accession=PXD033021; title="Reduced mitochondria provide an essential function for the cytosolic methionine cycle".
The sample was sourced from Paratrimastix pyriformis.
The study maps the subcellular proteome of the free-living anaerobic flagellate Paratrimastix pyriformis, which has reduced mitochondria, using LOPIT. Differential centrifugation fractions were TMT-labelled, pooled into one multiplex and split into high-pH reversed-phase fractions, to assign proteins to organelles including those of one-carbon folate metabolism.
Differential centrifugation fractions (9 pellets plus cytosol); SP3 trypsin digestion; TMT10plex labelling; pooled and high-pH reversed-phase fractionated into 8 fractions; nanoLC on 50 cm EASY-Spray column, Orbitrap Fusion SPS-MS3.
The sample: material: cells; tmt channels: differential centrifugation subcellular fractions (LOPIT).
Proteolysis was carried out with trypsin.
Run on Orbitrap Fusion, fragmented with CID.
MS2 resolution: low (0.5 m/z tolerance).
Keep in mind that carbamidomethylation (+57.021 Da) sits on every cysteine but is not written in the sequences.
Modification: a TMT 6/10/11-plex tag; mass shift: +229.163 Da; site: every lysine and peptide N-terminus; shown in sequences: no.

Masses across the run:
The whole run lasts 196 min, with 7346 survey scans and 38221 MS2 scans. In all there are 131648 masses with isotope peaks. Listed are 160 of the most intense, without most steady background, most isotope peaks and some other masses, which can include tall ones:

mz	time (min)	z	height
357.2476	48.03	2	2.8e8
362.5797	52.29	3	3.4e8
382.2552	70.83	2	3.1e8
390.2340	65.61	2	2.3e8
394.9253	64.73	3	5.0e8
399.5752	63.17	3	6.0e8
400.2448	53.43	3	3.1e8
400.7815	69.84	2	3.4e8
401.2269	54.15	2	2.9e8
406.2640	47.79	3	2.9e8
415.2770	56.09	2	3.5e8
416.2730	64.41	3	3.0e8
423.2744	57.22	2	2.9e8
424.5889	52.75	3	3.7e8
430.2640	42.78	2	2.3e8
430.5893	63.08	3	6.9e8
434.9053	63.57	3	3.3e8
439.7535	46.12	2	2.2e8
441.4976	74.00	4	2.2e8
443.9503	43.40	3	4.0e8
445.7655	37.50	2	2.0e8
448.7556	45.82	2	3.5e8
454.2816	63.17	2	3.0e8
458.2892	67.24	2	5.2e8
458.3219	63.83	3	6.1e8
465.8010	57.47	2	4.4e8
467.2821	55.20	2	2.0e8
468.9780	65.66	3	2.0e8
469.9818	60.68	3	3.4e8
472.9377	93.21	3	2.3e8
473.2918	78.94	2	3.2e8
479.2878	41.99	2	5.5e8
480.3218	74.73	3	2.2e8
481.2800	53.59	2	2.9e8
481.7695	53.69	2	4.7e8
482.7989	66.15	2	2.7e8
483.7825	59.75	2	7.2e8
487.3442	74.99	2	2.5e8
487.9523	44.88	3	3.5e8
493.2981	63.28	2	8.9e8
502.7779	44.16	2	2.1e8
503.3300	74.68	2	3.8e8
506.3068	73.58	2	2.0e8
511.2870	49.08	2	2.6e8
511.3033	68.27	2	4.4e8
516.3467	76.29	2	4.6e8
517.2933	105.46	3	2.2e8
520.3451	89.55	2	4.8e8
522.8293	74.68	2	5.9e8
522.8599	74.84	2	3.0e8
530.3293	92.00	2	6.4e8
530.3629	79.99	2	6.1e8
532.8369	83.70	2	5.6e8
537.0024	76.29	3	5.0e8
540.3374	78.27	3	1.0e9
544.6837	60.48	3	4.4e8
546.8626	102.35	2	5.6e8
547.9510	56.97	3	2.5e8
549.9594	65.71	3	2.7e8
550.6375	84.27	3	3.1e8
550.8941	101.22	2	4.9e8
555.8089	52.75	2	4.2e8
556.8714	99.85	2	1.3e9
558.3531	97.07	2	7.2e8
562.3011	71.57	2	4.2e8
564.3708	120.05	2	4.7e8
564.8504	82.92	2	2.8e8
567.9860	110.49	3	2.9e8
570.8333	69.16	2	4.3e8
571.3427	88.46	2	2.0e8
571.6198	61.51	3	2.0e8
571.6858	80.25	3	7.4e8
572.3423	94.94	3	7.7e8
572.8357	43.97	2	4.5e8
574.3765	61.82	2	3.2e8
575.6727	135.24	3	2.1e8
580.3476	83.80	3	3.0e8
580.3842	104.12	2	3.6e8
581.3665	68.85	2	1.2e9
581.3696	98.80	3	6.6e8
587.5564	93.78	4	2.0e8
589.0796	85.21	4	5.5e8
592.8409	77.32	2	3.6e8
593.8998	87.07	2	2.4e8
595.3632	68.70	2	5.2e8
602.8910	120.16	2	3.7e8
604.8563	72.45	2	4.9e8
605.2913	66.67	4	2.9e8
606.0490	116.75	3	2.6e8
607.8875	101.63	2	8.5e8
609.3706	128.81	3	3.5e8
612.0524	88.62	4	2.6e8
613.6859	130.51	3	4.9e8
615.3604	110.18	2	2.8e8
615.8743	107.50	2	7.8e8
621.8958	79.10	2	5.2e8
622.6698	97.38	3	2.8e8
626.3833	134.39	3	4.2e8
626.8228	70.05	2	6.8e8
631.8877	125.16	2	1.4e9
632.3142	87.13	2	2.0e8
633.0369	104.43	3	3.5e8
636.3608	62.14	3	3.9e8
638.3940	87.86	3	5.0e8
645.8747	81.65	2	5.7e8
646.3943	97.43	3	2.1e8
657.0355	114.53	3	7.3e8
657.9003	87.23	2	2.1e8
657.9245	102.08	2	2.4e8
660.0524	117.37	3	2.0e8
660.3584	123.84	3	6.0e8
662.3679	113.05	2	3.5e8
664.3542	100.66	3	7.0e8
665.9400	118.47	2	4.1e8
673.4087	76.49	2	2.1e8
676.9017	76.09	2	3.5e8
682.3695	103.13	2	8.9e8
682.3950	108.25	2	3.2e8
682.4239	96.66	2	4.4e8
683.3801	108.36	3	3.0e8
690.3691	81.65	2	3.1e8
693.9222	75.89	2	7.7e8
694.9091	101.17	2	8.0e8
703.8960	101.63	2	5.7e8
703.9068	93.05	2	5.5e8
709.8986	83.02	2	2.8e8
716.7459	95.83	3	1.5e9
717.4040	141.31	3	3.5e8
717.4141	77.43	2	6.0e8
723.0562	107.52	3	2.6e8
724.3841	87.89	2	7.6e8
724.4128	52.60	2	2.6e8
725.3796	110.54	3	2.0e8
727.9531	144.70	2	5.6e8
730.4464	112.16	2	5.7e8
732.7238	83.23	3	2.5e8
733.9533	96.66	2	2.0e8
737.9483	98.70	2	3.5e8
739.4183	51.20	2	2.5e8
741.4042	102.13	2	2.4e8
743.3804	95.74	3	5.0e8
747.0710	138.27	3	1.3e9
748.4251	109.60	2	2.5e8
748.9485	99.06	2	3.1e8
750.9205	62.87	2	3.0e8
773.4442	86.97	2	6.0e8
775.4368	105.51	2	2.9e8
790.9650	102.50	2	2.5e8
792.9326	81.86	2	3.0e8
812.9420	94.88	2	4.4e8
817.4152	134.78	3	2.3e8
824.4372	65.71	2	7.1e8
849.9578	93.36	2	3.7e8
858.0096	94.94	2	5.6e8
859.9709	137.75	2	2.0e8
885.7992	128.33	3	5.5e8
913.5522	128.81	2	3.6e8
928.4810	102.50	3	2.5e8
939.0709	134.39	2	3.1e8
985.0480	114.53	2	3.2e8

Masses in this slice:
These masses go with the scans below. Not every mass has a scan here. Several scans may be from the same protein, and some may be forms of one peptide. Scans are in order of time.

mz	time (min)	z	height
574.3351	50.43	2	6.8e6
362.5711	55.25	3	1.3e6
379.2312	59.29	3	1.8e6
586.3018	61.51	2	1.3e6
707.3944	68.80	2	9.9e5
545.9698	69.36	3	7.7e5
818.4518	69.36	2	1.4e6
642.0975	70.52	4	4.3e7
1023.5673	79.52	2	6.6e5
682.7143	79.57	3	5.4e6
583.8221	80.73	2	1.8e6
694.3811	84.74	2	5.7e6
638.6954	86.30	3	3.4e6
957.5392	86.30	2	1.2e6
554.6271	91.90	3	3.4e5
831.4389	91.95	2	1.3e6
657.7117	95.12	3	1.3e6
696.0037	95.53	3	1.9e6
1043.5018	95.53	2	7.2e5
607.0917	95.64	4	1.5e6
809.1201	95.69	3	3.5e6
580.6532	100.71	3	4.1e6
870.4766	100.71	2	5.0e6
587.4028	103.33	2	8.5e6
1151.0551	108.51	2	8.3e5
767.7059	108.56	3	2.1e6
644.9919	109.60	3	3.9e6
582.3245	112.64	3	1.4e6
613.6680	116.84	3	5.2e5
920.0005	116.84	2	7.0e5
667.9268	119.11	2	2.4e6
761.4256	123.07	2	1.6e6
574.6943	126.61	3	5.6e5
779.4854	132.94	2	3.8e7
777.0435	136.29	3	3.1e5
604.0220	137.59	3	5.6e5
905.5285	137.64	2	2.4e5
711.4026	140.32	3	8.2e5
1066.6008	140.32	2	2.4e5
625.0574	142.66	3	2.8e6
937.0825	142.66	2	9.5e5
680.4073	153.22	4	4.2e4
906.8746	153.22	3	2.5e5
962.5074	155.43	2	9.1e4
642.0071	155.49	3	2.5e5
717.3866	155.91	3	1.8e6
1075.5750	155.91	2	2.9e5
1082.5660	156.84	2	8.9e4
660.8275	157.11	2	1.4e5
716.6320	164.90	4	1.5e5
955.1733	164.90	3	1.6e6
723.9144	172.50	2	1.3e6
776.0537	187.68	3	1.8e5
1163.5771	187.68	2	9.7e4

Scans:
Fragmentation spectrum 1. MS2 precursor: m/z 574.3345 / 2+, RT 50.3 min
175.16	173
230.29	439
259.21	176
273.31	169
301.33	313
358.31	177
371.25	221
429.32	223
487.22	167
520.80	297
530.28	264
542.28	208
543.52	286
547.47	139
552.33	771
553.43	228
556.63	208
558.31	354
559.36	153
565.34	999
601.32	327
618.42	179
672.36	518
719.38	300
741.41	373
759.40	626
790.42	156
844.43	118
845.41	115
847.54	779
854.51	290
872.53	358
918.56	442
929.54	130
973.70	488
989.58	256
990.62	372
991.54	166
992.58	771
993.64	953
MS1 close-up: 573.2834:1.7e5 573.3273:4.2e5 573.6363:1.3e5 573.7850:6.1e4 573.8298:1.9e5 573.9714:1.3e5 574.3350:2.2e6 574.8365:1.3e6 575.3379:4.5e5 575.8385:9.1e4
Fragment matches:
- 175.16: y1 +R
- 547.47: y5
- 618.42: y6 +A
- 719.38: y7 +T
- 790.42: y8 +A
- 847.54: y9 +G
- 301.33: b1 +A
- 358.31: b2 +G
- 429.32: b3 +A
- 530.28: b4 +T
- 601.32: b5 +A
- 672.36: b6 +A
- 759.40: b7 +S
- 872.53: b8 +L
- 973.70: b9 +T
- 259.21: y2-NH3
- 371.25: y3-H2O
- 741.41: b7-H2O
- 854.51: b8-H2O
- 273.31: a1
- 565.34: p-H2O^2
Putative peptide: AGATAASLTR - firm, 99%
From: Ribosome biogenesis protein NSA1 (PAPYR_8257, A0ABQ8UCK6)

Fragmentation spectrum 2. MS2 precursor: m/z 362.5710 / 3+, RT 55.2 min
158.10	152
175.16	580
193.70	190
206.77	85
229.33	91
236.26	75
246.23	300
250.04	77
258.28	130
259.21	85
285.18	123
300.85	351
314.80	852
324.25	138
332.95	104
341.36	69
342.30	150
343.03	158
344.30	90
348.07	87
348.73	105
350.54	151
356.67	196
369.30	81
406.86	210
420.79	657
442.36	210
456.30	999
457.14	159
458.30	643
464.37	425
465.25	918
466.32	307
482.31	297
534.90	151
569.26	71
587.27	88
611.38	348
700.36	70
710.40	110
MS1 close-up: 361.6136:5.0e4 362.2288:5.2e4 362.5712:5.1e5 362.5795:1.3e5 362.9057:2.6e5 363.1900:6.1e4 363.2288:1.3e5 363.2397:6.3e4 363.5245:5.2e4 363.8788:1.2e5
Fragment matches:
- 175.16: y1 +R
- 246.23: y2 +A
- 458.30: y4 +VL
- 587.27: y5 +E
- 700.36: y6 +L
- 193.70: b1^2 +R
- 250.04: b2^2 +L
- 314.80: b3^2 +E
- 420.79: b5^2 +VL
- 456.30: b6^2 +A
- 158.10: y1-NH3
- 341.36: y3-H2O
- 569.26: y5-H2O
- 482.31: b2-NH3
- 611.38: b3-NH3
- 356.67: p-H2O^3
Putative peptide: RLEVLAR - firm, 99%
From: Phosphoenolpyruvate synthase (PAPYR_1266, A0ABQ8UWG6)

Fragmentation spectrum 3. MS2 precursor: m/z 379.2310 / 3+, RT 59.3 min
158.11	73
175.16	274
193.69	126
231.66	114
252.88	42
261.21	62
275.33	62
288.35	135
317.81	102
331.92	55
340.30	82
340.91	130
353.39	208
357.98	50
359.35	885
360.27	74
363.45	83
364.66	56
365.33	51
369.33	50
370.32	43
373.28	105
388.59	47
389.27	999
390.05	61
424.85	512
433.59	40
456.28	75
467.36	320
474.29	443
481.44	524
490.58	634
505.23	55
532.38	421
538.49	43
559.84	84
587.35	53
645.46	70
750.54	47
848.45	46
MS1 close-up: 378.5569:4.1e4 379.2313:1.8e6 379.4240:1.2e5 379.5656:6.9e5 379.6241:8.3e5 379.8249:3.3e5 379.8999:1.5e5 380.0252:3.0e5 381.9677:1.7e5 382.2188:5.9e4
Fragment matches:
- 175.16: y1 +R
- 288.35: y2 +I
- 359.35: y3 +A
- 474.29: y4 +D
- 587.35: y5 +L
- 750.54: y6 +Y
- 193.69: b1^2 +R
- 275.33: b2^2 +Y
- 331.92: b3^2 +L
- 389.27: b4^2 +D
- 848.45: b5 +A
- 424.85: b5^2
- 481.44: b6^2 +I
- 158.11: y1-NH3
- 456.28: y4-H2O
- 532.38: b2-NH3
- 645.46: b3-NH3
- 373.28: p-H2O^3
- 360.27: y3 iso1
Putative peptide: RYLDAIR - tentative, 50% / RYLDALR - tentative, 50%
From: Dynein heavy chain 17 (PAPYR_7802, A0ABQ8UEL3)

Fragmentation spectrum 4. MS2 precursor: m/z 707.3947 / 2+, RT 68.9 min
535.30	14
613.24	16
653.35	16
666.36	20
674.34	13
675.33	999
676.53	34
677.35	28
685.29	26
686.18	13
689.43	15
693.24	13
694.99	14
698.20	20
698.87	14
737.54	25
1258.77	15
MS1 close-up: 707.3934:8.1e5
Fragment matches:
- 737.54: b5
- 698.20: p-H2O^2
Putative peptide: TGFTTPM(+15.99)GK - good, 90%
From: VID27 cytoplasmic protein (PAPYR_9434, A0ABQ8UDZ0)

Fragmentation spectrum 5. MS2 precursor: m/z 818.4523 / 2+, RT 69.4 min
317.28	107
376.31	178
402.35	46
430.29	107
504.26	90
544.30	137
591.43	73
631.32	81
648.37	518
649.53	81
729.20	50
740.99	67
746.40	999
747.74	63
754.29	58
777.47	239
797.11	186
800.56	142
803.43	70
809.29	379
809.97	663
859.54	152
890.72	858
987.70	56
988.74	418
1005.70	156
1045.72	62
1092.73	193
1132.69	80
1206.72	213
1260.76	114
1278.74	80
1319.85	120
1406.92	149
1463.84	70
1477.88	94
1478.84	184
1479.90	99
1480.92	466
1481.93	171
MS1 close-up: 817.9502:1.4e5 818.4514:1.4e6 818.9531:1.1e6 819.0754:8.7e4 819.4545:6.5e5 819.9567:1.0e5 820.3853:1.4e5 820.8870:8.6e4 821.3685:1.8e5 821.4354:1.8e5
Fragment matches:
- 376.31: y1 +K
- 504.26: y2 +Q
- 591.43: y3 +S
- 648.37: y4 +G
- 777.47: y5 +E
- 890.72: y6 +I
- 1005.70: y7 +D
- 1092.73: y8 +S
- 1206.72: y9 +N
- 1319.85: y10 +L
- 317.28: b1 +S
- 430.29: b2 +L
- 544.30: b3 +N
- 631.32: b4 +S
- 746.40: b5 +D
- 859.54: b6 +I
- 988.74: b7 +E
- 1045.72: b8 +G
- 1132.69: b9 +S
- 1260.76: b10 +Q
- 987.70: y7-H2O
- 729.20: b5-NH3
- 402.35: a2
- 809.29: p-H2O^2
- 649.53: y4 iso1
Putative peptide: SLNSDIEGSQK - firm, 99%
From: Dynein heavy chain 17 (PAPYR_7802, A0ABQ8UEL3)

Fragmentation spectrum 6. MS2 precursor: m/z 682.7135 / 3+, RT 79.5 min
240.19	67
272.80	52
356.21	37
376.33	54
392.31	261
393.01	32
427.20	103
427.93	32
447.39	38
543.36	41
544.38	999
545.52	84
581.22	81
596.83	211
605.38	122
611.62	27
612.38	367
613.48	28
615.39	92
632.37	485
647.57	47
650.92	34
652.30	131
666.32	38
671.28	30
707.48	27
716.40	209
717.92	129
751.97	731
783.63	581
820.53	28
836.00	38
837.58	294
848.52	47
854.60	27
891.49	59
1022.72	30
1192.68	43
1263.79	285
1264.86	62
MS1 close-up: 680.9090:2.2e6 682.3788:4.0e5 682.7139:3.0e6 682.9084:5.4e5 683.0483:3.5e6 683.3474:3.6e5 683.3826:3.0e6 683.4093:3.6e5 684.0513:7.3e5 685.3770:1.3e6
Fragment matches:
- 376.33: y1 +K
- 447.39: y2 +A
- 544.38: y3 +P
- 272.80: y3^2
- 615.39: y4 +A
- 783.63: y6 +PA
- 392.31: y6^2
- 854.60: y7 +A
- 427.93: y7^2
- 605.38: y10^2 +PEE
- 717.92: y12^2 +PQ
- 612.38: b4
- 1192.68: b9
- 596.83: b9^2
- 1263.79: b10 +A
- 632.37: b10^2
- 716.40: b12^2 +PA
- 751.97: b13^2 +A
- 836.00: b15^2 +PA
- 820.53: b6-NH3
- 707.48: b12-H2O^2
- 837.58: b6 or y7-NH3
- 545.52: y3 iso1
- 613.48: b4 iso1
- 1264.86: b10 iso1
Putative peptide: GEPVPQPEEAPAAPAK - firm, 99%
From: Ribosome biogenesis protein NSA1 (PAPYR_8257, A0ABQ8UCK6)

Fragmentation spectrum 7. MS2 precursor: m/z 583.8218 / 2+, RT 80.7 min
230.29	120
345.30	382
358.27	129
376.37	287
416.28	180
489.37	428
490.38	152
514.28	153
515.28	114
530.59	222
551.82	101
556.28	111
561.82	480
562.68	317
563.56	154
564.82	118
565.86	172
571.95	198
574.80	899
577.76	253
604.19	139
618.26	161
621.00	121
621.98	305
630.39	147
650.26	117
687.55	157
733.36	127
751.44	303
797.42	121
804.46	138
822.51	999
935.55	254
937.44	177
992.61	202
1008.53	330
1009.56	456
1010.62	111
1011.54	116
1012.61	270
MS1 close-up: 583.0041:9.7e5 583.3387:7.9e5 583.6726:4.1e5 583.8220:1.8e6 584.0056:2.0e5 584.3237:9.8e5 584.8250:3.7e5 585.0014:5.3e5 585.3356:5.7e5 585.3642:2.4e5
Fragment matches:
- 751.44: y7
- 376.37: y7^2
- 822.51: y8 +A
- 650.26: b4
- 935.55: b7 +TAL
- 992.61: b8 +G
- 345.30: y3 or b1
- 416.28: b2 or y4
- 733.36: b5-H2O or y7-H2O
- 804.46: b6-H2O or y8-H2O
- 574.80: p-H2O^2
Putative peptide: DAFSTALGR - firm, 99%
From: Phosphoenolpyruvate synthase (PAPYR_1266, A0ABQ8UWG6)

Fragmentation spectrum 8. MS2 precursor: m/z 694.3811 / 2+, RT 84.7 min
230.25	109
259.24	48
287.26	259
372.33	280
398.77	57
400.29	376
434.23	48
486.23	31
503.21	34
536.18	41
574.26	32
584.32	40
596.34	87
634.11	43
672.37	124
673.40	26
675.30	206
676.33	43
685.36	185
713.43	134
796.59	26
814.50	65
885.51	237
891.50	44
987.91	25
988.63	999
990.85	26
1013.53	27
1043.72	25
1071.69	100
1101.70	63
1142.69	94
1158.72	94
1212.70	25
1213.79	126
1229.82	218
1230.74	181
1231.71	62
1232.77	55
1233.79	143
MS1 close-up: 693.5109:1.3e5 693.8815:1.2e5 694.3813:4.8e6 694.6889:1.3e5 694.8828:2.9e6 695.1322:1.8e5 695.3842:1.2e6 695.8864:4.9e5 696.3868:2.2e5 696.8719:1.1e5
Fragment matches:
- 503.21: y4
- 574.26: y5 +A
- 675.30: y6 +T
- 891.50: y8 +SE
- 988.63: y9 +P
- 1101.70: y10 +L
- 287.26: b1 +G
- 400.29: b2 +L
- 584.32: b4 +PS
- 713.43: b5 +E
- 814.50: b6 +T
- 885.51: b7 +A
- 1071.69: b8 +W
- 1142.69: b9 +A
- 1213.79: b10 +A
- 796.59: b6-H2O
- 259.24: a1
- 372.33: a2
- 1043.72: a8
- 685.36: p-H2O^2
- 676.33: y6 iso1
Putative peptide: GLPSETAWAAR - firm, 99%
From: Phosphoenolpyruvate synthase (PAPYR_1266, A0ABQ8UWG6)

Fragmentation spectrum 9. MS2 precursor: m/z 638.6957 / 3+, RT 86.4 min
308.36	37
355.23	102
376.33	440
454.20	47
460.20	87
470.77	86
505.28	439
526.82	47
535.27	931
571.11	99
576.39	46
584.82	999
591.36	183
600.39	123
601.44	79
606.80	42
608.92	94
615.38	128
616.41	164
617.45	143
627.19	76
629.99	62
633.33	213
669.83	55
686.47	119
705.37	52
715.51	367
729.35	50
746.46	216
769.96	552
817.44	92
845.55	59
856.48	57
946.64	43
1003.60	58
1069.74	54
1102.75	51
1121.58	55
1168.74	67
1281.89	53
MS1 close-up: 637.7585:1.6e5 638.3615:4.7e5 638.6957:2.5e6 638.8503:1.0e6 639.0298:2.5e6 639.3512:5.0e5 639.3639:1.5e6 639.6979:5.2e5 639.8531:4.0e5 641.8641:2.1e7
Fragment matches:
- 376.33: y1 +K
- 505.28: y2 +E
- 633.33: y3 +Q
- 746.46: y4 +L
- 845.55: y5 +V
- 1102.75: y7 +QE
- 600.39: y8^2 +P
- 715.51: b6
- 470.77: b8^2 +PQ
- 1069.74: b9 +E
- 535.27: b9^2
- 1168.74: b10 +V
- 584.82: b10^2
- 1281.89: b11 +L
- 705.37: b12^2 +Q
- 769.96: b13^2 +E
- 615.38: y3-H2O
- 616.41: y3-NH3
- 591.36: y8-H2O^2
Putative peptide: GATAANPQEVLQEK - firm, 99%
From: Uncharacterized protein (PAPYR_642, A0ABQ8V0N6)

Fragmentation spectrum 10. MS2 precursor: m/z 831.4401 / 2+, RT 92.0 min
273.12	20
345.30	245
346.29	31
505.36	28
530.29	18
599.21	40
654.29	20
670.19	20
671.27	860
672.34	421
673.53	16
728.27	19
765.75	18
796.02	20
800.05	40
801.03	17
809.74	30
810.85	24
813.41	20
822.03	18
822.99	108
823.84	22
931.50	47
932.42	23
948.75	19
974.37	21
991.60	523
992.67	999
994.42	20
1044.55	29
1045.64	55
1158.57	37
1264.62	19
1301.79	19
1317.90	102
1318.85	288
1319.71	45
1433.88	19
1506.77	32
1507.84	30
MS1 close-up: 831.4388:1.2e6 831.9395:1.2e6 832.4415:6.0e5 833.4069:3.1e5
Fragment matches:
- 505.36: y5
- 991.60: y9
- 1317.90: y12 +PND
- 345.30: b1 +D
- 671.27: b4 +PND
- 931.50: b6 +PY
- 1044.55: b7 +L
- 654.29: b4-NH3
- 672.34: b4 iso1
- 932.42: b6 iso1
Putative peptide: DPNDPYLLTGATR - good, 90%
From: U6 snRNA-associated Sm protein LSm7 (PAPYR_1993, A0ABQ8UQI8)

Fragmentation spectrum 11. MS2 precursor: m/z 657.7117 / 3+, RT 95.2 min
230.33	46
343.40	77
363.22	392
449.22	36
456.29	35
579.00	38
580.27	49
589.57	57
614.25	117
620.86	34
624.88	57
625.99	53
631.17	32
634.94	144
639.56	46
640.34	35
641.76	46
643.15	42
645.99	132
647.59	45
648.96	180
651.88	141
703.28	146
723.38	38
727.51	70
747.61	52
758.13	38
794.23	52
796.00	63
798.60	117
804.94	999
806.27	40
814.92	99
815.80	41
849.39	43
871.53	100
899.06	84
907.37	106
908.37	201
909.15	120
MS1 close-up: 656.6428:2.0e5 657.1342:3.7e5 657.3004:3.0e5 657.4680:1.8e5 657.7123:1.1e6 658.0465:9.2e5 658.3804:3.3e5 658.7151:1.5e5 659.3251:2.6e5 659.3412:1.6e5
Fragment matches:
- 363.22: y3 +STR
- 703.28: y6 +PQD
- 814.92: y15^2
- 343.40: b1 +L
- 456.29: b2 +L
- 727.51: b5 +SAI
- 798.60: b6 +A
- 634.94: b10^2
- 747.61: b12^2 +PQ
- 804.94: b13^2 +D
- 899.06: b15^2 +ST
- 651.88: p-H2O^3
Putative peptide: LLSAIALSNRPQDSTR - firm, 99%
From: Signal recognition particle subunit SRP72 (PAPYR_2409, A0ABQ8UQB0)

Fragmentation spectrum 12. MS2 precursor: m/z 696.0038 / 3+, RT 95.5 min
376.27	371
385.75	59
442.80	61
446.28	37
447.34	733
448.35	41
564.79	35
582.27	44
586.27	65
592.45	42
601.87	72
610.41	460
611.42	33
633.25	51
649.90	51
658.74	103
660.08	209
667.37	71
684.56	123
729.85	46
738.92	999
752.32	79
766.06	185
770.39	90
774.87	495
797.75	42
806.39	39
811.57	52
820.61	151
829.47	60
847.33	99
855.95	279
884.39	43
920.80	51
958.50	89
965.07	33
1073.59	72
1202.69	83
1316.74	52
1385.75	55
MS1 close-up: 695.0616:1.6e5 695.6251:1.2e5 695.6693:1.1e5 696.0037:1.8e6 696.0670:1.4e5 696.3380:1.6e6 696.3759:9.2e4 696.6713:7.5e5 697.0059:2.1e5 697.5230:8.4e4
Fragment matches:
- 376.27: y1 +K
- 447.34: y2 +A
- 610.41: y3 +Y
- 770.39: y4 +C
- 385.75: y4^2
- 884.39: y5 +N
- 442.80: y5^2
- 564.79: y7^2 +DE
- 586.27: b3 +LGW
- 829.47: b5 +NE
- 958.50: b6 +E
- 1073.59: b7 +D
- 1202.69: b8 +E
- 601.87: b8^2
- 1316.74: b9 +N
- 658.74: b9^2
- 738.92: b10^2 +C
- 820.61: b11^2 +Y
- 855.95: b12^2 +A
- 592.45: y3-H2O
- 649.90: b9-H2O^2
- 729.85: b10-H2O^2
- 847.33: b12-H2O^2 or b12-NH3^2
- 448.35: y2 iso1
- 611.42: y3 iso1
Putative peptide: LGWNEEDENCYAK - firm, 99%
From: Dynein heavy chain 17 (PAPYR_7802, A0ABQ8UEL3)

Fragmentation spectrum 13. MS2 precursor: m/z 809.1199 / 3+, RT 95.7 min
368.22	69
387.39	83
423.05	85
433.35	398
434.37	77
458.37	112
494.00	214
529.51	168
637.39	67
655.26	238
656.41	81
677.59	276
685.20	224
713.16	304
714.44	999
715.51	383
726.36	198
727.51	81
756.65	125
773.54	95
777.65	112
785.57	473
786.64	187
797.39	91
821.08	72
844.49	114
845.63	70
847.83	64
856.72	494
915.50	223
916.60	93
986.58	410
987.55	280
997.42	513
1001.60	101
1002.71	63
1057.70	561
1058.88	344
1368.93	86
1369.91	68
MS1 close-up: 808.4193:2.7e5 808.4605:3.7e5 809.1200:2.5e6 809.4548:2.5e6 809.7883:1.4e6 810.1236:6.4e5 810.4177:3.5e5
Fragment matches:
- 433.35: y2 +GK
- 714.44: y5 +PAI
- 785.57: y6 +A
- 1001.60: y8 +SE
- 1368.93: y12
- 685.20: y12^2
- 773.54: b7
- 387.39: b7^2
- 844.49: b8 +A
- 915.50: b9 +A
- 986.58: b10 +A
- 494.00: b10^2
- 1057.70: b11 +A
- 529.51: b11^2
- 677.59: b14^2 +PQA
- 713.16: b15^2 +A
- 756.65: b16^2 +S
- 821.08: b17^2 +E
- 856.72: b18^2 +A
- 997.42: b21^2 +PAI
- 434.37: y2 iso1
- 715.51: y5 iso1
- 786.64: y6 iso1
- 845.63: b8 iso1
- 916.60: b9 iso1
- 987.55: b10 iso1
- 1002.71: y8 iso1
- 1058.88: b11 iso1
- 1369.91: y12 iso1
Putative peptide: STAAAAAAAAAPQAASEAPAIGK - good, 90%
From: Ribosome biogenesis protein NSA1 (PAPYR_8257, A0ABQ8UCK6)

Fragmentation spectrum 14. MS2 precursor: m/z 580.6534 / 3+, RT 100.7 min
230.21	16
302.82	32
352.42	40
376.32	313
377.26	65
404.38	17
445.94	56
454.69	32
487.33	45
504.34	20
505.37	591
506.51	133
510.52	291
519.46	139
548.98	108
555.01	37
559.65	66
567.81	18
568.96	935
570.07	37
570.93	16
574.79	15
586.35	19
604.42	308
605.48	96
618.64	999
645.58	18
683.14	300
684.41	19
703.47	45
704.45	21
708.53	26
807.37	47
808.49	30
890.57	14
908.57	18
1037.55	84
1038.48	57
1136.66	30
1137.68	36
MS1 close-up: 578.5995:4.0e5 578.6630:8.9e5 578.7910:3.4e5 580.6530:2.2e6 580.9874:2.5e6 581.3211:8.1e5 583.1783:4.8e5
Fragment matches:
- 376.32: y1 +K
- 505.37: y2 +E
- 604.42: y3 +V
- 302.82: y3^2
- 703.47: y4 +V
- 352.42: y4^2
- 708.53: b4
- 807.37: b5 +V
- 908.57: b6 +T
- 454.69: b6^2
- 1037.55: b7 +E
- 519.46: b7^2
- 1136.66: b8 +V
- 568.96: b8^2
- 618.64: b9^2 +V
- 683.14: b10^2 +E
- 487.33: y2-H2O
- 445.94: b6-H2O^2
- 510.52: b7-H2O^2
- 377.26: y1 iso1
- 506.51: y2 iso1
- 605.48: y3 iso1
- 704.45: y4 iso1
- 808.49: b5 iso1
- 1038.48: b7 iso1
Putative peptide: YADEVTEVVEK - firm, 99%
From: Dynein heavy chain 17 (PAPYR_7802, A0ABQ8UEL3)

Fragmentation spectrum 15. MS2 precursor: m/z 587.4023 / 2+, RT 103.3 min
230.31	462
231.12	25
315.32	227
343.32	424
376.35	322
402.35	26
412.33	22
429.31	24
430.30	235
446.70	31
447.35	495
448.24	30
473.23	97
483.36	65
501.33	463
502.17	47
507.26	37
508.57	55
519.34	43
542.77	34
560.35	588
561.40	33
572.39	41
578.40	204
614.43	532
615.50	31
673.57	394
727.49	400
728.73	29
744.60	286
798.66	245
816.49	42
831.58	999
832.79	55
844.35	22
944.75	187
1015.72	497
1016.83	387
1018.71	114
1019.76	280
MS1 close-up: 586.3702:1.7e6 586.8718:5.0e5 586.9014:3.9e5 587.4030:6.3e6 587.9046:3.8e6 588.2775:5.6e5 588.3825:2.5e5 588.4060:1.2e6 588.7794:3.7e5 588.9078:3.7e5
Fragment matches:
- 376.35: y1 +K
- 447.35: y2 +A
- 560.35: y3 +L
- 673.57: y4 +I
- 744.60: y5 +A
- 831.58: y6 +S
- 343.32: b1 +I
- 430.30: b2 +S
- 501.33: b3 +A
- 614.43: b4 +I
- 727.49: b5 +L
- 798.66: b6 +A
- 429.31: y2-H2O
- 412.33: b2-H2O
- 483.36: b3-H2O
- 315.32: a1
- 402.35: a2
- 473.23: a3
- 578.40: p-H2O^2
- 448.24: y2 iso1
- 502.17: b3 iso1
- 561.40: y3 iso1
- 615.50: b4 iso1
Putative peptide: ISAILAK - firm, 99%
From: Phosphoenolpyruvate synthase (PAPYR_1266, A0ABQ8UWG6)

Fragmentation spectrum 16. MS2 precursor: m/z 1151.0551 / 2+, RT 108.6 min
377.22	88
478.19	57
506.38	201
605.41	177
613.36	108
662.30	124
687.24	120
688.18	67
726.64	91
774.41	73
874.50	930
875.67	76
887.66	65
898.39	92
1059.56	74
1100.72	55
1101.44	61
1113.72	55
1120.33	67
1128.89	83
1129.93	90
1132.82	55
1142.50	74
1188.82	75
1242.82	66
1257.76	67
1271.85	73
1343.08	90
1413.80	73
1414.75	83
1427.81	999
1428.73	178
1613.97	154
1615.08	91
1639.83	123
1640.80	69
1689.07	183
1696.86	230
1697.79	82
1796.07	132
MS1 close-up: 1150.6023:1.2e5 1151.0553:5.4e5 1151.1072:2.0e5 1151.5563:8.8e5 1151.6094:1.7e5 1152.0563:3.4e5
Fragment matches:
- 613.36: y5
- 726.64: y6 +I
- 898.39: y8 +TA
- 1113.72: y10 +TN
- 1242.82: y11 +E
- 1427.81: y13 +GQ
- 1639.83: y15 +PD
- 1696.86: y16 +G
- 1796.07: y17 +V
- 377.22: b1 +F
- 506.38: b2 +E
- 605.41: b3 +V
- 662.30: b4 +G
- 874.50: b6 +PD
- 1059.56: b8 +GQ
- 1188.82: b9 +E
- 1689.07: b14
- 1271.85: b10-H2O
- 478.19: a2
- 875.67: b6 iso1
- 1428.73: y13 iso1
- 1640.80: y15 iso1
- 1697.79: y16 iso1
Putative peptide: FEVGPDGQETNTAIGMYSR - firm, 99%
From: Dynein heavy chain 17 (PAPYR_7802, A0ABQ8UEL3)

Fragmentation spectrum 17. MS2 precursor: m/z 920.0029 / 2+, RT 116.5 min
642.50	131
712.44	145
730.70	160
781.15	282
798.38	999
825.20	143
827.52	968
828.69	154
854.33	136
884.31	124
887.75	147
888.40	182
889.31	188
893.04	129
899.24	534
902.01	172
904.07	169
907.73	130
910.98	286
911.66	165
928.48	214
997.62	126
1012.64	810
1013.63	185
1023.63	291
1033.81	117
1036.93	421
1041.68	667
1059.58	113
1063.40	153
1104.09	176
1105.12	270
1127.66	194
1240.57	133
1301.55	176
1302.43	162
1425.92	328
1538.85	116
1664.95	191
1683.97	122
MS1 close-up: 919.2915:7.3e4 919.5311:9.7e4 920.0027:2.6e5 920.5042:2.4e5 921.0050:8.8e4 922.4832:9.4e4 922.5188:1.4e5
Fragment matches:
- 798.38: y6
- 1012.64: y8 +TL
- 1127.66: y9 +D
- 1240.57: y10 +L
- 1425.92: y12 +GQ
- 1538.85: y13 +I
- 712.44: b5
- 827.52: b6 +D
- 928.48: b7 +T
- 1041.68: b8 +L
- 1664.95: b13
- 1023.63: b8-H2O
- 910.98: p-H2O^2
- 828.69: b6 iso1
- 1013.63: y8 iso1
Putative peptide: AIGQLDTLPPQWDR - firm, 99%
From: Dynein heavy chain 17 (PAPYR_7802, A0ABQ8UEL3)

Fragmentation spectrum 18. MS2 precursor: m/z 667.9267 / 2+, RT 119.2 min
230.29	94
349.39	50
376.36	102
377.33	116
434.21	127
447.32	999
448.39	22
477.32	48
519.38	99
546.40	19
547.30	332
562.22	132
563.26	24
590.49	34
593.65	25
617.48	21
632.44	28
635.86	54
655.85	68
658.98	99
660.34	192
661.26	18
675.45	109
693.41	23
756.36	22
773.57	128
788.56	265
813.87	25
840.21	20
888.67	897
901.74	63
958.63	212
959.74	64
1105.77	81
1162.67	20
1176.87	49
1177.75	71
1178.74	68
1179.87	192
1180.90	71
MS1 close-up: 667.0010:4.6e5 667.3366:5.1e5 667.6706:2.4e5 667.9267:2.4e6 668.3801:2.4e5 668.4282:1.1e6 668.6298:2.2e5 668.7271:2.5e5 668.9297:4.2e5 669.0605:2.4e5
Fragment matches:
- 376.36: y1 +K
- 447.32: y2 +A
- 562.22: y3 +D
- 675.45: y4 +I
- 788.56: y5 +I
- 901.74: y6 +I
- 958.63: y7 +G
- 377.33: b1 +F
- 434.21: b2 +G
- 547.30: b3 +I
- 660.34: b4 +I
- 773.57: b5 +I
- 888.67: b6 +D
- 349.39: a1
- 519.38: a3
- 632.44: a4
- 658.98: p-H2O^2
- 448.39: y2 iso1
- 563.26: y3 iso1
- 661.26: b4 iso1
Putative peptide: FGIIIDAK - firm, 99%
From: Dynein heavy chain 17 (PAPYR_7802, A0ABQ8UEL3)

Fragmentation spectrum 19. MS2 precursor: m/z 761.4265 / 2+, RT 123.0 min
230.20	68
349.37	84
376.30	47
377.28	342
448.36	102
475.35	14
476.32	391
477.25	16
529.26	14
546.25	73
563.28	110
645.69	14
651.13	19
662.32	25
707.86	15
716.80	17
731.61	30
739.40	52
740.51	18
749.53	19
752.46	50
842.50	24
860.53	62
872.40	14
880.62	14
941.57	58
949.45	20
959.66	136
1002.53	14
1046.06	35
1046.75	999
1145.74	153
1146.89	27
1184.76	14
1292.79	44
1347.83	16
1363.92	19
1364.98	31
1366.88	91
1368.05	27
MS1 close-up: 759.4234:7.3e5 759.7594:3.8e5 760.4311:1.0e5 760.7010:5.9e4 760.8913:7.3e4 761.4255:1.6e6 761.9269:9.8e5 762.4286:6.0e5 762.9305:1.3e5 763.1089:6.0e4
Fragment matches:
- 563.28: y4
- 662.32: y5 +V
- 1046.75: y8 +PWT
- 1145.74: y9 +V
- 377.28: b1 +F
- 476.32: b2 +V
- 860.53: b5 +PWT
- 959.66: b6 +V
- 1184.76: b8 +PQ
- 1347.83: b9 +Y
- 546.25: y4-NH3
- 842.50: b5-H2O
- 941.57: b6-H2O
- 349.37: a1
- 448.36: a2
- 731.61: a4
- 752.46: p-H2O^2
- 477.25: b2 iso1
- 1146.89: y9 iso1
Putative peptide: FVPWTVPQYR - firm, 99%
From: Dynein heavy chain 17 (PAPYR_7802, A0ABQ8UEL3)

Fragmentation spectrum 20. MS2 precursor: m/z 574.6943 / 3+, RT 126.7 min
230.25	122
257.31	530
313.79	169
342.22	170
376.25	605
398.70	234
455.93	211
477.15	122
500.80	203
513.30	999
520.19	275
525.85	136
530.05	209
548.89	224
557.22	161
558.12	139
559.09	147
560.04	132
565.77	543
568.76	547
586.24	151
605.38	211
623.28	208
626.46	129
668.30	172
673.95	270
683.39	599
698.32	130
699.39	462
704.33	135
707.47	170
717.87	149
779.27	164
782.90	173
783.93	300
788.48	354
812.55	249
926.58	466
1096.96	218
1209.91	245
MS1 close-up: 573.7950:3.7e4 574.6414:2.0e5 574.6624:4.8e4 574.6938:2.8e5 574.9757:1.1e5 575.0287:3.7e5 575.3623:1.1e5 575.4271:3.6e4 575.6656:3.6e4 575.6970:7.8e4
Fragment matches:
- 376.25: y1 +K
- 513.30: y2 +H
- 257.31: y2^2
- 626.46: y3 +L
- 313.79: y3^2
- 683.39: y4 +G
- 398.70: y5^2 +L
- 455.93: y6^2 +N
- 586.24: b3 +LEN
- 699.39: b4 +L
- 812.55: b5 +L
- 926.58: b6 +N
- 520.19: b7^2 +L
- 548.89: b8^2 +G
- 605.38: b9^2 +L
- 673.95: b10^2 +H
- 342.22: y4^2 or y7^3
Putative peptide: LENLLNLGLHK - firm, 99%
From: Dynein heavy chain 17 (PAPYR_7802, A0ABQ8UEL3)

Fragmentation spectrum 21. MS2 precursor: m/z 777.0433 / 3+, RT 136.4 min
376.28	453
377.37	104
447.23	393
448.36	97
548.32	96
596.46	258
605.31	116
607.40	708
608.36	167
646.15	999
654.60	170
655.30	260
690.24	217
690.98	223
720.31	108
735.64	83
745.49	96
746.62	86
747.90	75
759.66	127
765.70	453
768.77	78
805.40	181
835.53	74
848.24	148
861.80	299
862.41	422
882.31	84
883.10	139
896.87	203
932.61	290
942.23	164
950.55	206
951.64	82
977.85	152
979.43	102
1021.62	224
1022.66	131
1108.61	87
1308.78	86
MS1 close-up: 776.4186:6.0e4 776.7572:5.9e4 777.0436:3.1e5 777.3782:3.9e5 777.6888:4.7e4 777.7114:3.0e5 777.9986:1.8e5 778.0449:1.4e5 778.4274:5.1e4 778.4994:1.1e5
Fragment matches:
- 376.28: y1 +K
- 447.23: y2 +A
- 607.40: y3 +C
- 720.31: y4 +L
- 835.53: y5 +D
- 950.55: y6 +D
- 1021.62: y7 +A
- 979.43: b6
- 1108.61: b7 +E
- 605.31: b8^2 +T
- 1308.78: b9 +V
- 655.30: b9^2
- 690.24: b10^2 +A
- 747.90: b11^2 +D
- 805.40: b12^2 +D
- 861.80: b13^2 +L
- 942.23: b14^2 +C
- 596.46: b8-H2O^2
- 646.15: b9-H2O^2
- 848.24: b5 or y13^2
- 377.37: y1 iso1
- 448.36: y2 iso1
- 608.36: y3 iso1
- 951.64: y6 iso1
- 1022.66: y7 iso1
Putative peptide: ECDTLMETVADDLCAK - firm, 99%
From: Phosphoenolpyruvate synthase (PAPYR_1266, A0ABQ8UWG6)

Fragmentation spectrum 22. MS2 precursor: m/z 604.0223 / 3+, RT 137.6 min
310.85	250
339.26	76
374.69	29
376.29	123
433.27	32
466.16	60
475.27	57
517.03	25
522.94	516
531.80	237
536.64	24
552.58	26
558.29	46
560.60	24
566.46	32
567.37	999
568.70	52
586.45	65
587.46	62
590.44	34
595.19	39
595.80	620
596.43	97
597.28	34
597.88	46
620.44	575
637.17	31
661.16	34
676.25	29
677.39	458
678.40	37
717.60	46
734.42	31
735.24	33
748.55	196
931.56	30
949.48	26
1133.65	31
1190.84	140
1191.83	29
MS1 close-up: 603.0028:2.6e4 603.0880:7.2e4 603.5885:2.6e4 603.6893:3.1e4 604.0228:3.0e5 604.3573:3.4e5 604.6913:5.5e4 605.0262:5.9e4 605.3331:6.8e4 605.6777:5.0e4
Fragment matches:
- 376.29: y1 +K
- 620.44: y3 +PF
- 310.85: y3^2
- 677.39: y4 +G
- 339.26: y4^2
- 748.55: y5 +A
- 735.24: b5
- 949.48: b7 +LT
- 475.27: b7^2
- 531.80: b8^2 +L
- 1133.65: b9 +A
- 567.37: b9^2
- 1190.84: b10 +G
- 595.80: b10^2
- 931.56: b7-H2O
- 522.94: b8-H2O^2
- 678.40: y4 iso1
- 1191.83: b10 iso1
Putative peptide: GFETALTLAGPFK - firm, 99%
From: Dynein heavy chain 17 (PAPYR_7802, A0ABQ8UEL3)

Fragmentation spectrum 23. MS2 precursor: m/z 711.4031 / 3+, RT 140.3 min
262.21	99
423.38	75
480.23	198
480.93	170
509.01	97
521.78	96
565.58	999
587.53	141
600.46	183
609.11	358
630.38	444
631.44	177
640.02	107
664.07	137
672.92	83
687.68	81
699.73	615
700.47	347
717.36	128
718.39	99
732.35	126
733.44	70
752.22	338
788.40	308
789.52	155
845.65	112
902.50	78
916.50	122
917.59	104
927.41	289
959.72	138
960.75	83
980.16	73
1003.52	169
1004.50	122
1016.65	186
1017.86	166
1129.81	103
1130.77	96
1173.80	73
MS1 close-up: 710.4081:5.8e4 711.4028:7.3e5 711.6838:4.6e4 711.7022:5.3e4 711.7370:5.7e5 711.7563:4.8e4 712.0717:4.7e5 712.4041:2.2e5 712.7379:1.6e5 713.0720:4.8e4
Fragment matches:
- 262.21: y2 +SR
- 630.38: y6
- 717.36: y7 +S
- 788.40: y8 +A
- 916.50: y9 +Q
- 1003.52: y10 +S
- 732.35: b4
- 845.65: b5 +I
- 423.38: b5^2
- 902.50: b6 +G
- 1016.65: b7 +N
- 509.01: b7^2
- 1129.81: b8 +L
- 565.58: b8^2
- 609.11: b9^2 +S
- 672.92: b10^2 +Q
- 752.22: b12^2 +AS
- 664.07: b10-H2O^2
- 699.73: b11-H2O^2
- 631.44: y6 iso1
- 733.44: b4 iso1
- 789.52: y8 iso1
- 1004.50: y10 iso1
Putative peptide: LIFEIGNLSQASPATVSR - firm, 99%
From: Dynein heavy chain 17 (PAPYR_7802, A0ABQ8UEL3)

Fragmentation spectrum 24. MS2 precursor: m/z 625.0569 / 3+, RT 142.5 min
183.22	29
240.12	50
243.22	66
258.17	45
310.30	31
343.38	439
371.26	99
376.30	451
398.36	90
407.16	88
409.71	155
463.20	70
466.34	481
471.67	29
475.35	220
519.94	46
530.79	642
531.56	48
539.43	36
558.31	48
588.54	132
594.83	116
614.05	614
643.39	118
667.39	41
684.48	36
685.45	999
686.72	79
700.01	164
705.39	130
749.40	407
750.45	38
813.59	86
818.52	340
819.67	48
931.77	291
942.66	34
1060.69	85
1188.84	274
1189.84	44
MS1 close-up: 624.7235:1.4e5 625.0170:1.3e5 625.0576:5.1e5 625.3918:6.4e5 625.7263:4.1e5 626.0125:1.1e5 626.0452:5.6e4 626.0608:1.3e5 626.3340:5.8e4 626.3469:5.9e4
Fragment matches:
- 376.30: y1 +K
- 475.35: y2 +V
- 588.54: y3 +L
- 685.45: y4 +P
- 343.38: y4^2
- 813.59: y5 +Q
- 407.16: y5^2
- 942.66: y6 +E
- 558.31: b3 +SLQ
- 705.39: b4 +F
- 818.52: b5 +I
- 409.71: b5^2
- 931.77: b6 +L
- 466.34: b6^2
- 1060.69: b7 +E
- 530.79: b7^2
- 1188.84: b8 +Q
- 594.83: b8^2
- 643.39: b9^2 +P
- 700.01: b10^2 +L
- 749.40: b11^2 +V
- 819.67: b5 iso1
- 1189.84: b8 iso1
Putative peptide: SLQFILEQPLVK - firm, 99%
From: Dynein heavy chain 17 (PAPYR_7802, A0ABQ8UEL3)

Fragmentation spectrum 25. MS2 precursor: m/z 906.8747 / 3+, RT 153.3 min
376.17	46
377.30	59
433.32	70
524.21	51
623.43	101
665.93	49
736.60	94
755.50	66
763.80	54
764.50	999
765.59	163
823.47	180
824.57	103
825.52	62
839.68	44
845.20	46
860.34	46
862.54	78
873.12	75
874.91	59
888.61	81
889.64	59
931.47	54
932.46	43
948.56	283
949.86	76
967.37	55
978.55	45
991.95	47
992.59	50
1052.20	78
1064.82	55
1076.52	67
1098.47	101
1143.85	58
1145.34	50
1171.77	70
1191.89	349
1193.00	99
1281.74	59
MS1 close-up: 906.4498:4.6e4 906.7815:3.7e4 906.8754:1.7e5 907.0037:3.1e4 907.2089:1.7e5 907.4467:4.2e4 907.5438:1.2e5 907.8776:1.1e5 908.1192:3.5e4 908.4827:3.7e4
Fragment matches:
- 376.17: y1 +K
- 433.32: y2 +G
- 764.50: y10^2
- 948.56: y14^2
- 1098.47: y17^2 +VLS
- 1171.77: y18^2 +F
- 377.30: b1 +F
- 524.21: b2 +F
- 623.43: b3 +V
- 736.60: b4 +L
- 823.47: b5 +S
- 1076.52: b8 +PGV
- 1191.89: b9 +D
- 873.12: b12^2 +PVK
- 1143.85: b17^2
- 824.57: b5 iso1
- 1193.00: b9 iso1
Putative peptide: FFVLSPGVDPVKEVEALGK - firm, 99%
From: Dynein heavy chain 17 (PAPYR_7802, A0ABQ8UEL3)

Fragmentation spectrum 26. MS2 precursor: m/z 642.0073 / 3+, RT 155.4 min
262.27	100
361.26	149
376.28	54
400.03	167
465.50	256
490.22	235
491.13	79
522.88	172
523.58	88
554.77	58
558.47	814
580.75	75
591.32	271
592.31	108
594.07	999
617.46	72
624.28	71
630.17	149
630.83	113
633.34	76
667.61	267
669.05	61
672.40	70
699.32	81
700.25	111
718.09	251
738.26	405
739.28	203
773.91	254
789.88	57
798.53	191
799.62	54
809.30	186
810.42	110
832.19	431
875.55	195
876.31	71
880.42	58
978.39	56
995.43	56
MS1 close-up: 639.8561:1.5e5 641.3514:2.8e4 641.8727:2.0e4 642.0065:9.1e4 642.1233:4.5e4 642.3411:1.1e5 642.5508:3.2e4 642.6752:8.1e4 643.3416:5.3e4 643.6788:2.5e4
Fragment matches:
- 262.27: y2 +SR
- 361.26: y3 +V
- 490.22: y4 +E
- 591.32: y5 +T
- 738.26: y6 +F
- 809.30: y7 +A
- 880.42: y8 +A
- 995.43: y9 +D
- 699.32: b4
- 798.53: b5 +V
- 400.03: b5^2
- 465.50: b6^2 +M
- 522.88: b7^2 +D
- 558.47: b8^2 +A
- 594.07: b9^2 +A
- 667.61: b10^2 +F
- 718.09: b11^2 +T
- 832.19: b13^2 +EV
- 875.55: b14^2 +S
- 978.39: y9-NH3
- 554.77: y10-H2O^2
- 491.13: y4 iso1
- 592.31: y5 iso1
- 739.28: y6 iso1
- 799.62: b5 iso1
- 810.42: y7 iso1
Putative peptide: LVEQVMDAAFTEVSR - firm, 99%
From: Dynein heavy chain 17 (PAPYR_7802, A0ABQ8UEL3)

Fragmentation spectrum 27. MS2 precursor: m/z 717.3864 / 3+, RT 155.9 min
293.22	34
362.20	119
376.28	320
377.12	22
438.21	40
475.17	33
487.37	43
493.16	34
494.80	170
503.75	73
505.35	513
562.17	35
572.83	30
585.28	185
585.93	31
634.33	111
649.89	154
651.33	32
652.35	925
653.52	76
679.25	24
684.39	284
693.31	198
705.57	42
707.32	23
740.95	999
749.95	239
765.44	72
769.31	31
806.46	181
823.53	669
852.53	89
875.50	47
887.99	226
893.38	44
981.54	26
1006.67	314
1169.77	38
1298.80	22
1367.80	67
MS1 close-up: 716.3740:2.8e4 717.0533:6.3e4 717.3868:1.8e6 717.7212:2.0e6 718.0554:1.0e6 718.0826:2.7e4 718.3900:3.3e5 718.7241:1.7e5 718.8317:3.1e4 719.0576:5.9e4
Fragment matches:
- 376.28: y1 +K
- 505.35: y2 +E
- 652.35: y3 +F
- 765.44: y4 +L
- 852.53: y5 +S
- 981.54: y6 +E
- 572.83: y7^2 +Y
- 707.32: b4
- 806.46: b5 +V
- 893.38: b6 +S
- 1006.67: b7 +I
- 503.75: b7^2
- 1169.77: b8 +Y
- 585.28: b8^2
- 1298.80: b9 +E
- 649.89: b9^2
- 693.31: b10^2 +S
- 749.95: b11^2 +L
- 823.53: b12^2 +F
- 887.99: b13^2 +E
- 487.37: y2-H2O
- 634.33: y3-H2O
- 875.50: b6-H2O
- 494.80: b7-H2O^2
- 684.39: b10-H2O^2
- 740.95: b11-H2O^2
- 377.12: y1 iso1
- 653.52: y3 iso1
Putative peptide: YDQAVSIYESLFEK - firm, 99%
From: Signal recognition particle subunit SRP72 (PAPYR_2409, A0ABQ8UQB0)

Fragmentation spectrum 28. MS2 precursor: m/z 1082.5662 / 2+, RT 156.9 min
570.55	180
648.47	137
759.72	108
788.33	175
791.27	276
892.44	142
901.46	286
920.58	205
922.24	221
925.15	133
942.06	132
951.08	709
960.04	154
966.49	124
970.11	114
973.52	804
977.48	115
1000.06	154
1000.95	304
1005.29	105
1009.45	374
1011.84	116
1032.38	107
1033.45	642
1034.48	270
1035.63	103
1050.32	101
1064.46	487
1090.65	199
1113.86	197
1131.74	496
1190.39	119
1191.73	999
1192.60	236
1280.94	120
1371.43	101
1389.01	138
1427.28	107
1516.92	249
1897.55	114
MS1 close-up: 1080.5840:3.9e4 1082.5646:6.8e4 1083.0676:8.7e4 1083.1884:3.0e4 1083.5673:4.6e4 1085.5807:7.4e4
Fragment matches:
- 648.47: y6
- 973.52: y9 +PEV
- 1131.74: y11 +GT
- 920.58: b6
- 1090.65: b8 +LG
- 1191.73: b9 +T
- 1516.92: b12 +PEV
- 1192.60: b9 iso1
Putative peptide: FLSDVELGTPEVSESVVQ - good, 90%
From: Dynein heavy chain 17 (PAPYR_7802, A0ABQ8UEL3)

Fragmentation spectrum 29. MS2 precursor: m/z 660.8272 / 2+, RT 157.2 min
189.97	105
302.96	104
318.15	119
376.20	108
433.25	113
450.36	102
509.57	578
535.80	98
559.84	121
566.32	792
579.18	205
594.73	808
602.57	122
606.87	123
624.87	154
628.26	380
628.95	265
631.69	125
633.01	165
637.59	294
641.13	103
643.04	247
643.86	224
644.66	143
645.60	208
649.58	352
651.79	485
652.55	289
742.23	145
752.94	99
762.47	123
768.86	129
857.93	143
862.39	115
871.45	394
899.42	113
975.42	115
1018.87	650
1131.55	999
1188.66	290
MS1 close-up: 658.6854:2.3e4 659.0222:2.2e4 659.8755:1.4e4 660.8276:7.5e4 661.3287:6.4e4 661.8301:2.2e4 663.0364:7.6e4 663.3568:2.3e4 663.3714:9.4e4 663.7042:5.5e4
Fragment matches:
- 189.97: y2 +GN
- 302.96: y3 +L
- 450.36: y4 +F
- 871.45: b4
- 1131.55: b6 +FL
- 1188.66: b7 +G
- 433.25: y4-NH3
- 579.18: y5 or b2
- 742.23: b3 or y6
- 651.79: p-H2O^2
Putative peptide: YWYEFLGN - firm, 99%
From: Dynein heavy chain 17 (PAPYR_7802, A0ABQ8UEL3)

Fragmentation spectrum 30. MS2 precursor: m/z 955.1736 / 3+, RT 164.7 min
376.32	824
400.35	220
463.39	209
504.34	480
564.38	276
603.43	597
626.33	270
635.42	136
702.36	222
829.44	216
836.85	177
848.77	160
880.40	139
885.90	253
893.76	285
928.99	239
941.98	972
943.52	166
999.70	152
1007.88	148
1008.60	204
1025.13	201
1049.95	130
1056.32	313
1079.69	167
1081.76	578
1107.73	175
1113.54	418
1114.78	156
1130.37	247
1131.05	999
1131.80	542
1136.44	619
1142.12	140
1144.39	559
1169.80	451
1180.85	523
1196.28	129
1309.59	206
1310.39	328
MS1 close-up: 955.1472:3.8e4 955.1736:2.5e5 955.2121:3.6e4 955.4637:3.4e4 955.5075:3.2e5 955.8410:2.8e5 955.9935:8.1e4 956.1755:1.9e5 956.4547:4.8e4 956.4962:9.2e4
Fragment matches:
- 376.32: y1 +K
- 504.34: y2 +Q
- 603.43: y3 +V
- 702.36: y4 +V
- 400.35: b2 +AV
- 626.33: b4 +PE
- 829.44: b13^2
- 885.90: b14^2 +L
- 1025.13: b16^2 +YD
- 1081.76: b17^2 +L
- 1131.05: b18^2 +V
- 1180.85: b19^2 +V
Putative peptide: AVPEPSEETPDEFLYDLVVQK - good, 90%
From: VID27 cytoplasmic protein (PAPYR_9434, A0ABQ8UDZ0)

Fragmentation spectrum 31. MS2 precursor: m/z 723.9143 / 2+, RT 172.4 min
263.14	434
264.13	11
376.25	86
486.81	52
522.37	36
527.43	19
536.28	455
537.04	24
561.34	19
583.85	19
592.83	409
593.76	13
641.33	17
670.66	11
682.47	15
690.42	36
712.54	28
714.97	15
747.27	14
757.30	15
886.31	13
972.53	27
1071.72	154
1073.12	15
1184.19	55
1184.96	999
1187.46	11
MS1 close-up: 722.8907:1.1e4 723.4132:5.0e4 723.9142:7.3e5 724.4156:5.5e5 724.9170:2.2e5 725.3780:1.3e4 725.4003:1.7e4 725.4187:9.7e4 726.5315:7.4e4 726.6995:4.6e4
Fragment matches:
- 263.14: y2 +PF
- 376.25: y3 +L
- 690.42: b4
- 972.53: b7 +GPQ
- 1071.72: b8 +V
- 1184.96: b9 +L
Putative peptide: FLAEGPQVLPF - firm, 99%
From: Dynein heavy chain 17 (PAPYR_7802, A0ABQ8UEL3)

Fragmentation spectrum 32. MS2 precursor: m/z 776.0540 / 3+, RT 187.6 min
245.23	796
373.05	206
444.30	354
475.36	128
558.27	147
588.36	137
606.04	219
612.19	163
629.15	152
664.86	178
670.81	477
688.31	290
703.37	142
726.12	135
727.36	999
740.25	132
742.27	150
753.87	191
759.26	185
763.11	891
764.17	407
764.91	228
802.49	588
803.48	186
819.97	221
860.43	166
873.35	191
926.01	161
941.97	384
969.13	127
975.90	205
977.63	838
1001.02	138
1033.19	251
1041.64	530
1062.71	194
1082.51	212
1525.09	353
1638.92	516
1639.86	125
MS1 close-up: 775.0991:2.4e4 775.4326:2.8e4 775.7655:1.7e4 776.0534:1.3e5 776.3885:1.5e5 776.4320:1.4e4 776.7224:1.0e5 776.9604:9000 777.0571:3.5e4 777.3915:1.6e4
Fragment matches:
- 245.23: y2 +PE
- 373.05: y3 +Q
- 444.30: y4 +A
- 688.31: y6 +PF
- 802.49: y7 +N
- 873.35: y8 +A
- 1082.51: b8
- 670.81: b10^2 +EE
- 727.36: b11^2 +I
- 763.11: b12^2 +A
- 1638.92: b13 +N
- 819.97: b13^2
- 941.97: b15^2 +PF
- 977.63: b16^2 +A
- 1041.64: b17^2 +Q
- 860.43: b6-H2O
- 753.87: b12-H2O^2
- 803.48: y7 iso1
- 1639.86: b13 iso1
Putative peptide: SIFSVDGFEEIANPFAQPE - firm, 99%
From: U6 snRNA-associated Sm protein LSm7 (PAPYR_1993, A0ABQ8UQI8)

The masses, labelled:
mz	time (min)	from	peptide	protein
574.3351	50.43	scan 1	AGATAASLTR	Ribosome biogenesis protein NSA1 (A0ABQ8UCK6)
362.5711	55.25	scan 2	RLEVLAR	Phosphoenolpyruvate synthase (A0ABQ8UWG6)
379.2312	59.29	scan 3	RYLDAIR (I or L uncertain)	Dynein heavy chain 17 (A0ABQ8UEL3)
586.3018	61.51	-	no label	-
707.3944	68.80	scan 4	TGFTTPM(+15.99)GK	VID27 cytoplasmic protein (A0ABQ8UDZ0)
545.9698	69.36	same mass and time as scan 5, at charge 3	SLNSDIEGSQK	Dynein heavy chain 17 (A0ABQ8UEL3)
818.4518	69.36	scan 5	SLNSDIEGSQK	Dynein heavy chain 17 (A0ABQ8UEL3)
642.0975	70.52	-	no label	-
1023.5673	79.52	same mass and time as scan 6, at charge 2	GEPVPQPEEAPAAPAK	Ribosome biogenesis protein NSA1 (A0ABQ8UCK6)
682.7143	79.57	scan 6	GEPVPQPEEAPAAPAK	Ribosome biogenesis protein NSA1 (A0ABQ8UCK6)
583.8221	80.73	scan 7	DAFSTALGR	Phosphoenolpyruvate synthase (A0ABQ8UWG6)
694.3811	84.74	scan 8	GLPSETAWAAR	Phosphoenolpyruvate synthase (A0ABQ8UWG6)
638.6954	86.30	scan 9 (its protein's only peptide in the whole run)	GATAANPQEVLQEK	Uncharacterized protein (A0ABQ8V0N6) (rests on one peptide)
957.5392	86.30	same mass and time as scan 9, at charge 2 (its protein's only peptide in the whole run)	GATAANPQEVLQEK	Uncharacterized protein (A0ABQ8V0N6) (rests on one peptide)
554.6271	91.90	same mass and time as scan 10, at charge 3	DPNDPYLLTGATR	U6 snRNA-associated Sm protein LSm7 (A0ABQ8UQI8)
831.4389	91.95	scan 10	DPNDPYLLTGATR	U6 snRNA-associated Sm protein LSm7 (A0ABQ8UQI8)
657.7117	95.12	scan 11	LLSAIALSNRPQDSTR	Signal recognition particle subunit SRP72 (A0ABQ8UQB0)
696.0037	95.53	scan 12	LGWNEEDENCYAK	Dynein heavy chain 17 (A0ABQ8UEL3)
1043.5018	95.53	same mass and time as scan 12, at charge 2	LGWNEEDENCYAK	Dynein heavy chain 17 (A0ABQ8UEL3)
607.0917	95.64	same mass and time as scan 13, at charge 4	STAAAAAAAAAPQAASEAPAIGK	Ribosome biogenesis protein NSA1 (A0ABQ8UCK6)
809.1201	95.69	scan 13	STAAAAAAAAAPQAASEAPAIGK	Ribosome biogenesis protein NSA1 (A0ABQ8UCK6)
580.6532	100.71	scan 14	YADEVTEVVEK	Dynein heavy chain 17 (A0ABQ8UEL3)
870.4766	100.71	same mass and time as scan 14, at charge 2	YADEVTEVVEK	Dynein heavy chain 17 (A0ABQ8UEL3)
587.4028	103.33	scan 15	ISAILAK	Phosphoenolpyruvate synthase (A0ABQ8UWG6)
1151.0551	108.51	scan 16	FEVGPDGQETNTAIGMYSR	Dynein heavy chain 17 (A0ABQ8UEL3)
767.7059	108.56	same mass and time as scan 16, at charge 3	FEVGPDGQETNTAIGMYSR	Dynein heavy chain 17 (A0ABQ8UEL3)
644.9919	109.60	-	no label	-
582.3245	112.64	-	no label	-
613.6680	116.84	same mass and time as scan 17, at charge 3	AIGQLDTLPPQWDR	Dynein heavy chain 17 (A0ABQ8UEL3)
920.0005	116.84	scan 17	AIGQLDTLPPQWDR	Dynein heavy chain 17 (A0ABQ8UEL3)
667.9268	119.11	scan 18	FGIIIDAK	Dynein heavy chain 17 (A0ABQ8UEL3)
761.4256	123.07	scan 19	FVPWTVPQYR	Dynein heavy chain 17 (A0ABQ8UEL3)
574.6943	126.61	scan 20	LENLLNLGLHK	Dynein heavy chain 17 (A0ABQ8UEL3)
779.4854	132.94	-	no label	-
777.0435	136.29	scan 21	ECDTLMETVADDLCAK	Phosphoenolpyruvate synthase (A0ABQ8UWG6)
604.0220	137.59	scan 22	GFETALTLAGPFK	Dynein heavy chain 17 (A0ABQ8UEL3)
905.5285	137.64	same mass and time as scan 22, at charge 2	GFETALTLAGPFK	Dynein heavy chain 17 (A0ABQ8UEL3)
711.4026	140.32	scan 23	LIFEIGNLSQASPATVSR	Dynein heavy chain 17 (A0ABQ8UEL3)
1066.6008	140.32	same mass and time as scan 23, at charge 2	LIFEIGNLSQASPATVSR	Dynein heavy chain 17 (A0ABQ8UEL3)
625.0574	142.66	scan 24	SLQFILEQPLVK	Dynein heavy chain 17 (A0ABQ8UEL3)
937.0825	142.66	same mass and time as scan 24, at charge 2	SLQFILEQPLVK	Dynein heavy chain 17 (A0ABQ8UEL3)
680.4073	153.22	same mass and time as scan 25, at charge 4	FFVLSPGVDPVKEVEALGK	Dynein heavy chain 17 (A0ABQ8UEL3)
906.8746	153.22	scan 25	FFVLSPGVDPVKEVEALGK	Dynein heavy chain 17 (A0ABQ8UEL3)
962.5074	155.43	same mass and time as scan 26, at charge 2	LVEQVMDAAFTEVSR	Dynein heavy chain 17 (A0ABQ8UEL3)
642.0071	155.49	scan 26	LVEQVMDAAFTEVSR	Dynein heavy chain 17 (A0ABQ8UEL3)
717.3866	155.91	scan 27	YDQAVSIYESLFEK	Signal recognition particle subunit SRP72 (A0ABQ8UQB0)
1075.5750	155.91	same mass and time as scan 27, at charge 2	YDQAVSIYESLFEK	Signal recognition particle subunit SRP72 (A0ABQ8UQB0)
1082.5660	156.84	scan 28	FLSDVELGTPEVSESVVQ	Dynein heavy chain 17 (A0ABQ8UEL3)
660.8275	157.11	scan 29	YWYEFLGN	Dynein heavy chain 17 (A0ABQ8UEL3)
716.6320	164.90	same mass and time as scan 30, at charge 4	AVPEPSEETPDEFLYDLVVQK	VID27 cytoplasmic protein (A0ABQ8UDZ0)
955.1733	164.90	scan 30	AVPEPSEETPDEFLYDLVVQK	VID27 cytoplasmic protein (A0ABQ8UDZ0)
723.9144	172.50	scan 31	FLAEGPQVLPF	Dynein heavy chain 17 (A0ABQ8UEL3)
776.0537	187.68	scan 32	SIFSVDGFEEIANPFAQPE	U6 snRNA-associated Sm protein LSm7 (A0ABQ8UQI8)
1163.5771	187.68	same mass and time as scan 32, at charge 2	SIFSVDGFEEIANPFAQPE	U6 snRNA-associated Sm protein LSm7 (A0ABQ8UQI8)

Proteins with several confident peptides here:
- Scans 1, 6 and 13: 3 peptides of Ribosome biogenesis protein NSA1 (PAPYR_8257, A0ABQ8UCK6). These scans cover residues 182-191 and 605-643 of its 790 residues.
- Scans 2, 7, 8, 15 and 21: 5 peptides of Phosphoenolpyruvate synthase (PAPYR_1266, A0ABQ8UWG6). These scans cover residues 57-63, 104-114, 420-428, 506-521 and 873-879 of its 1680 residues.
- Scans 3, 5, 12, 14, 16, 17, 18, 19, 20, 22, 23, 24, 25, 26, 28, 29 and 31: 17 peptides of Dynein heavy chain 17 (PAPYR_7802, A0ABQ8UEL3). These scans cover residues 315-321, 536-548, 1050-1060, 1247-1268, 1566-1587, 1834-1852, 1941-1953, 1961-1968, 2476-2493, 2639-2648, 2722-2733, 2916-2930, 3223-3240, 4085-4095 and 4173-4191 of its 4837 residues.
- Scans 4 and 30: 2 peptides of VID27 cytoplasmic protein (PAPYR_9434, A0ABQ8UDZ0). These scans cover residues 502-522 and 957-965 of its 1078 residues.
- Scans 10 and 32: 2 peptides of U6 snRNA-associated Sm protein LSm7 (PAPYR_1993, A0ABQ8UQI8). These scans cover residues 71-83 and 97-115 of its 115 residues.
- Scans 11 and 27: 2 peptides of Signal recognition particle subunit SRP72 (PAPYR_2409, A0ABQ8UQB0). These scans cover residues 121-134 and 145-160 of its 685 residues.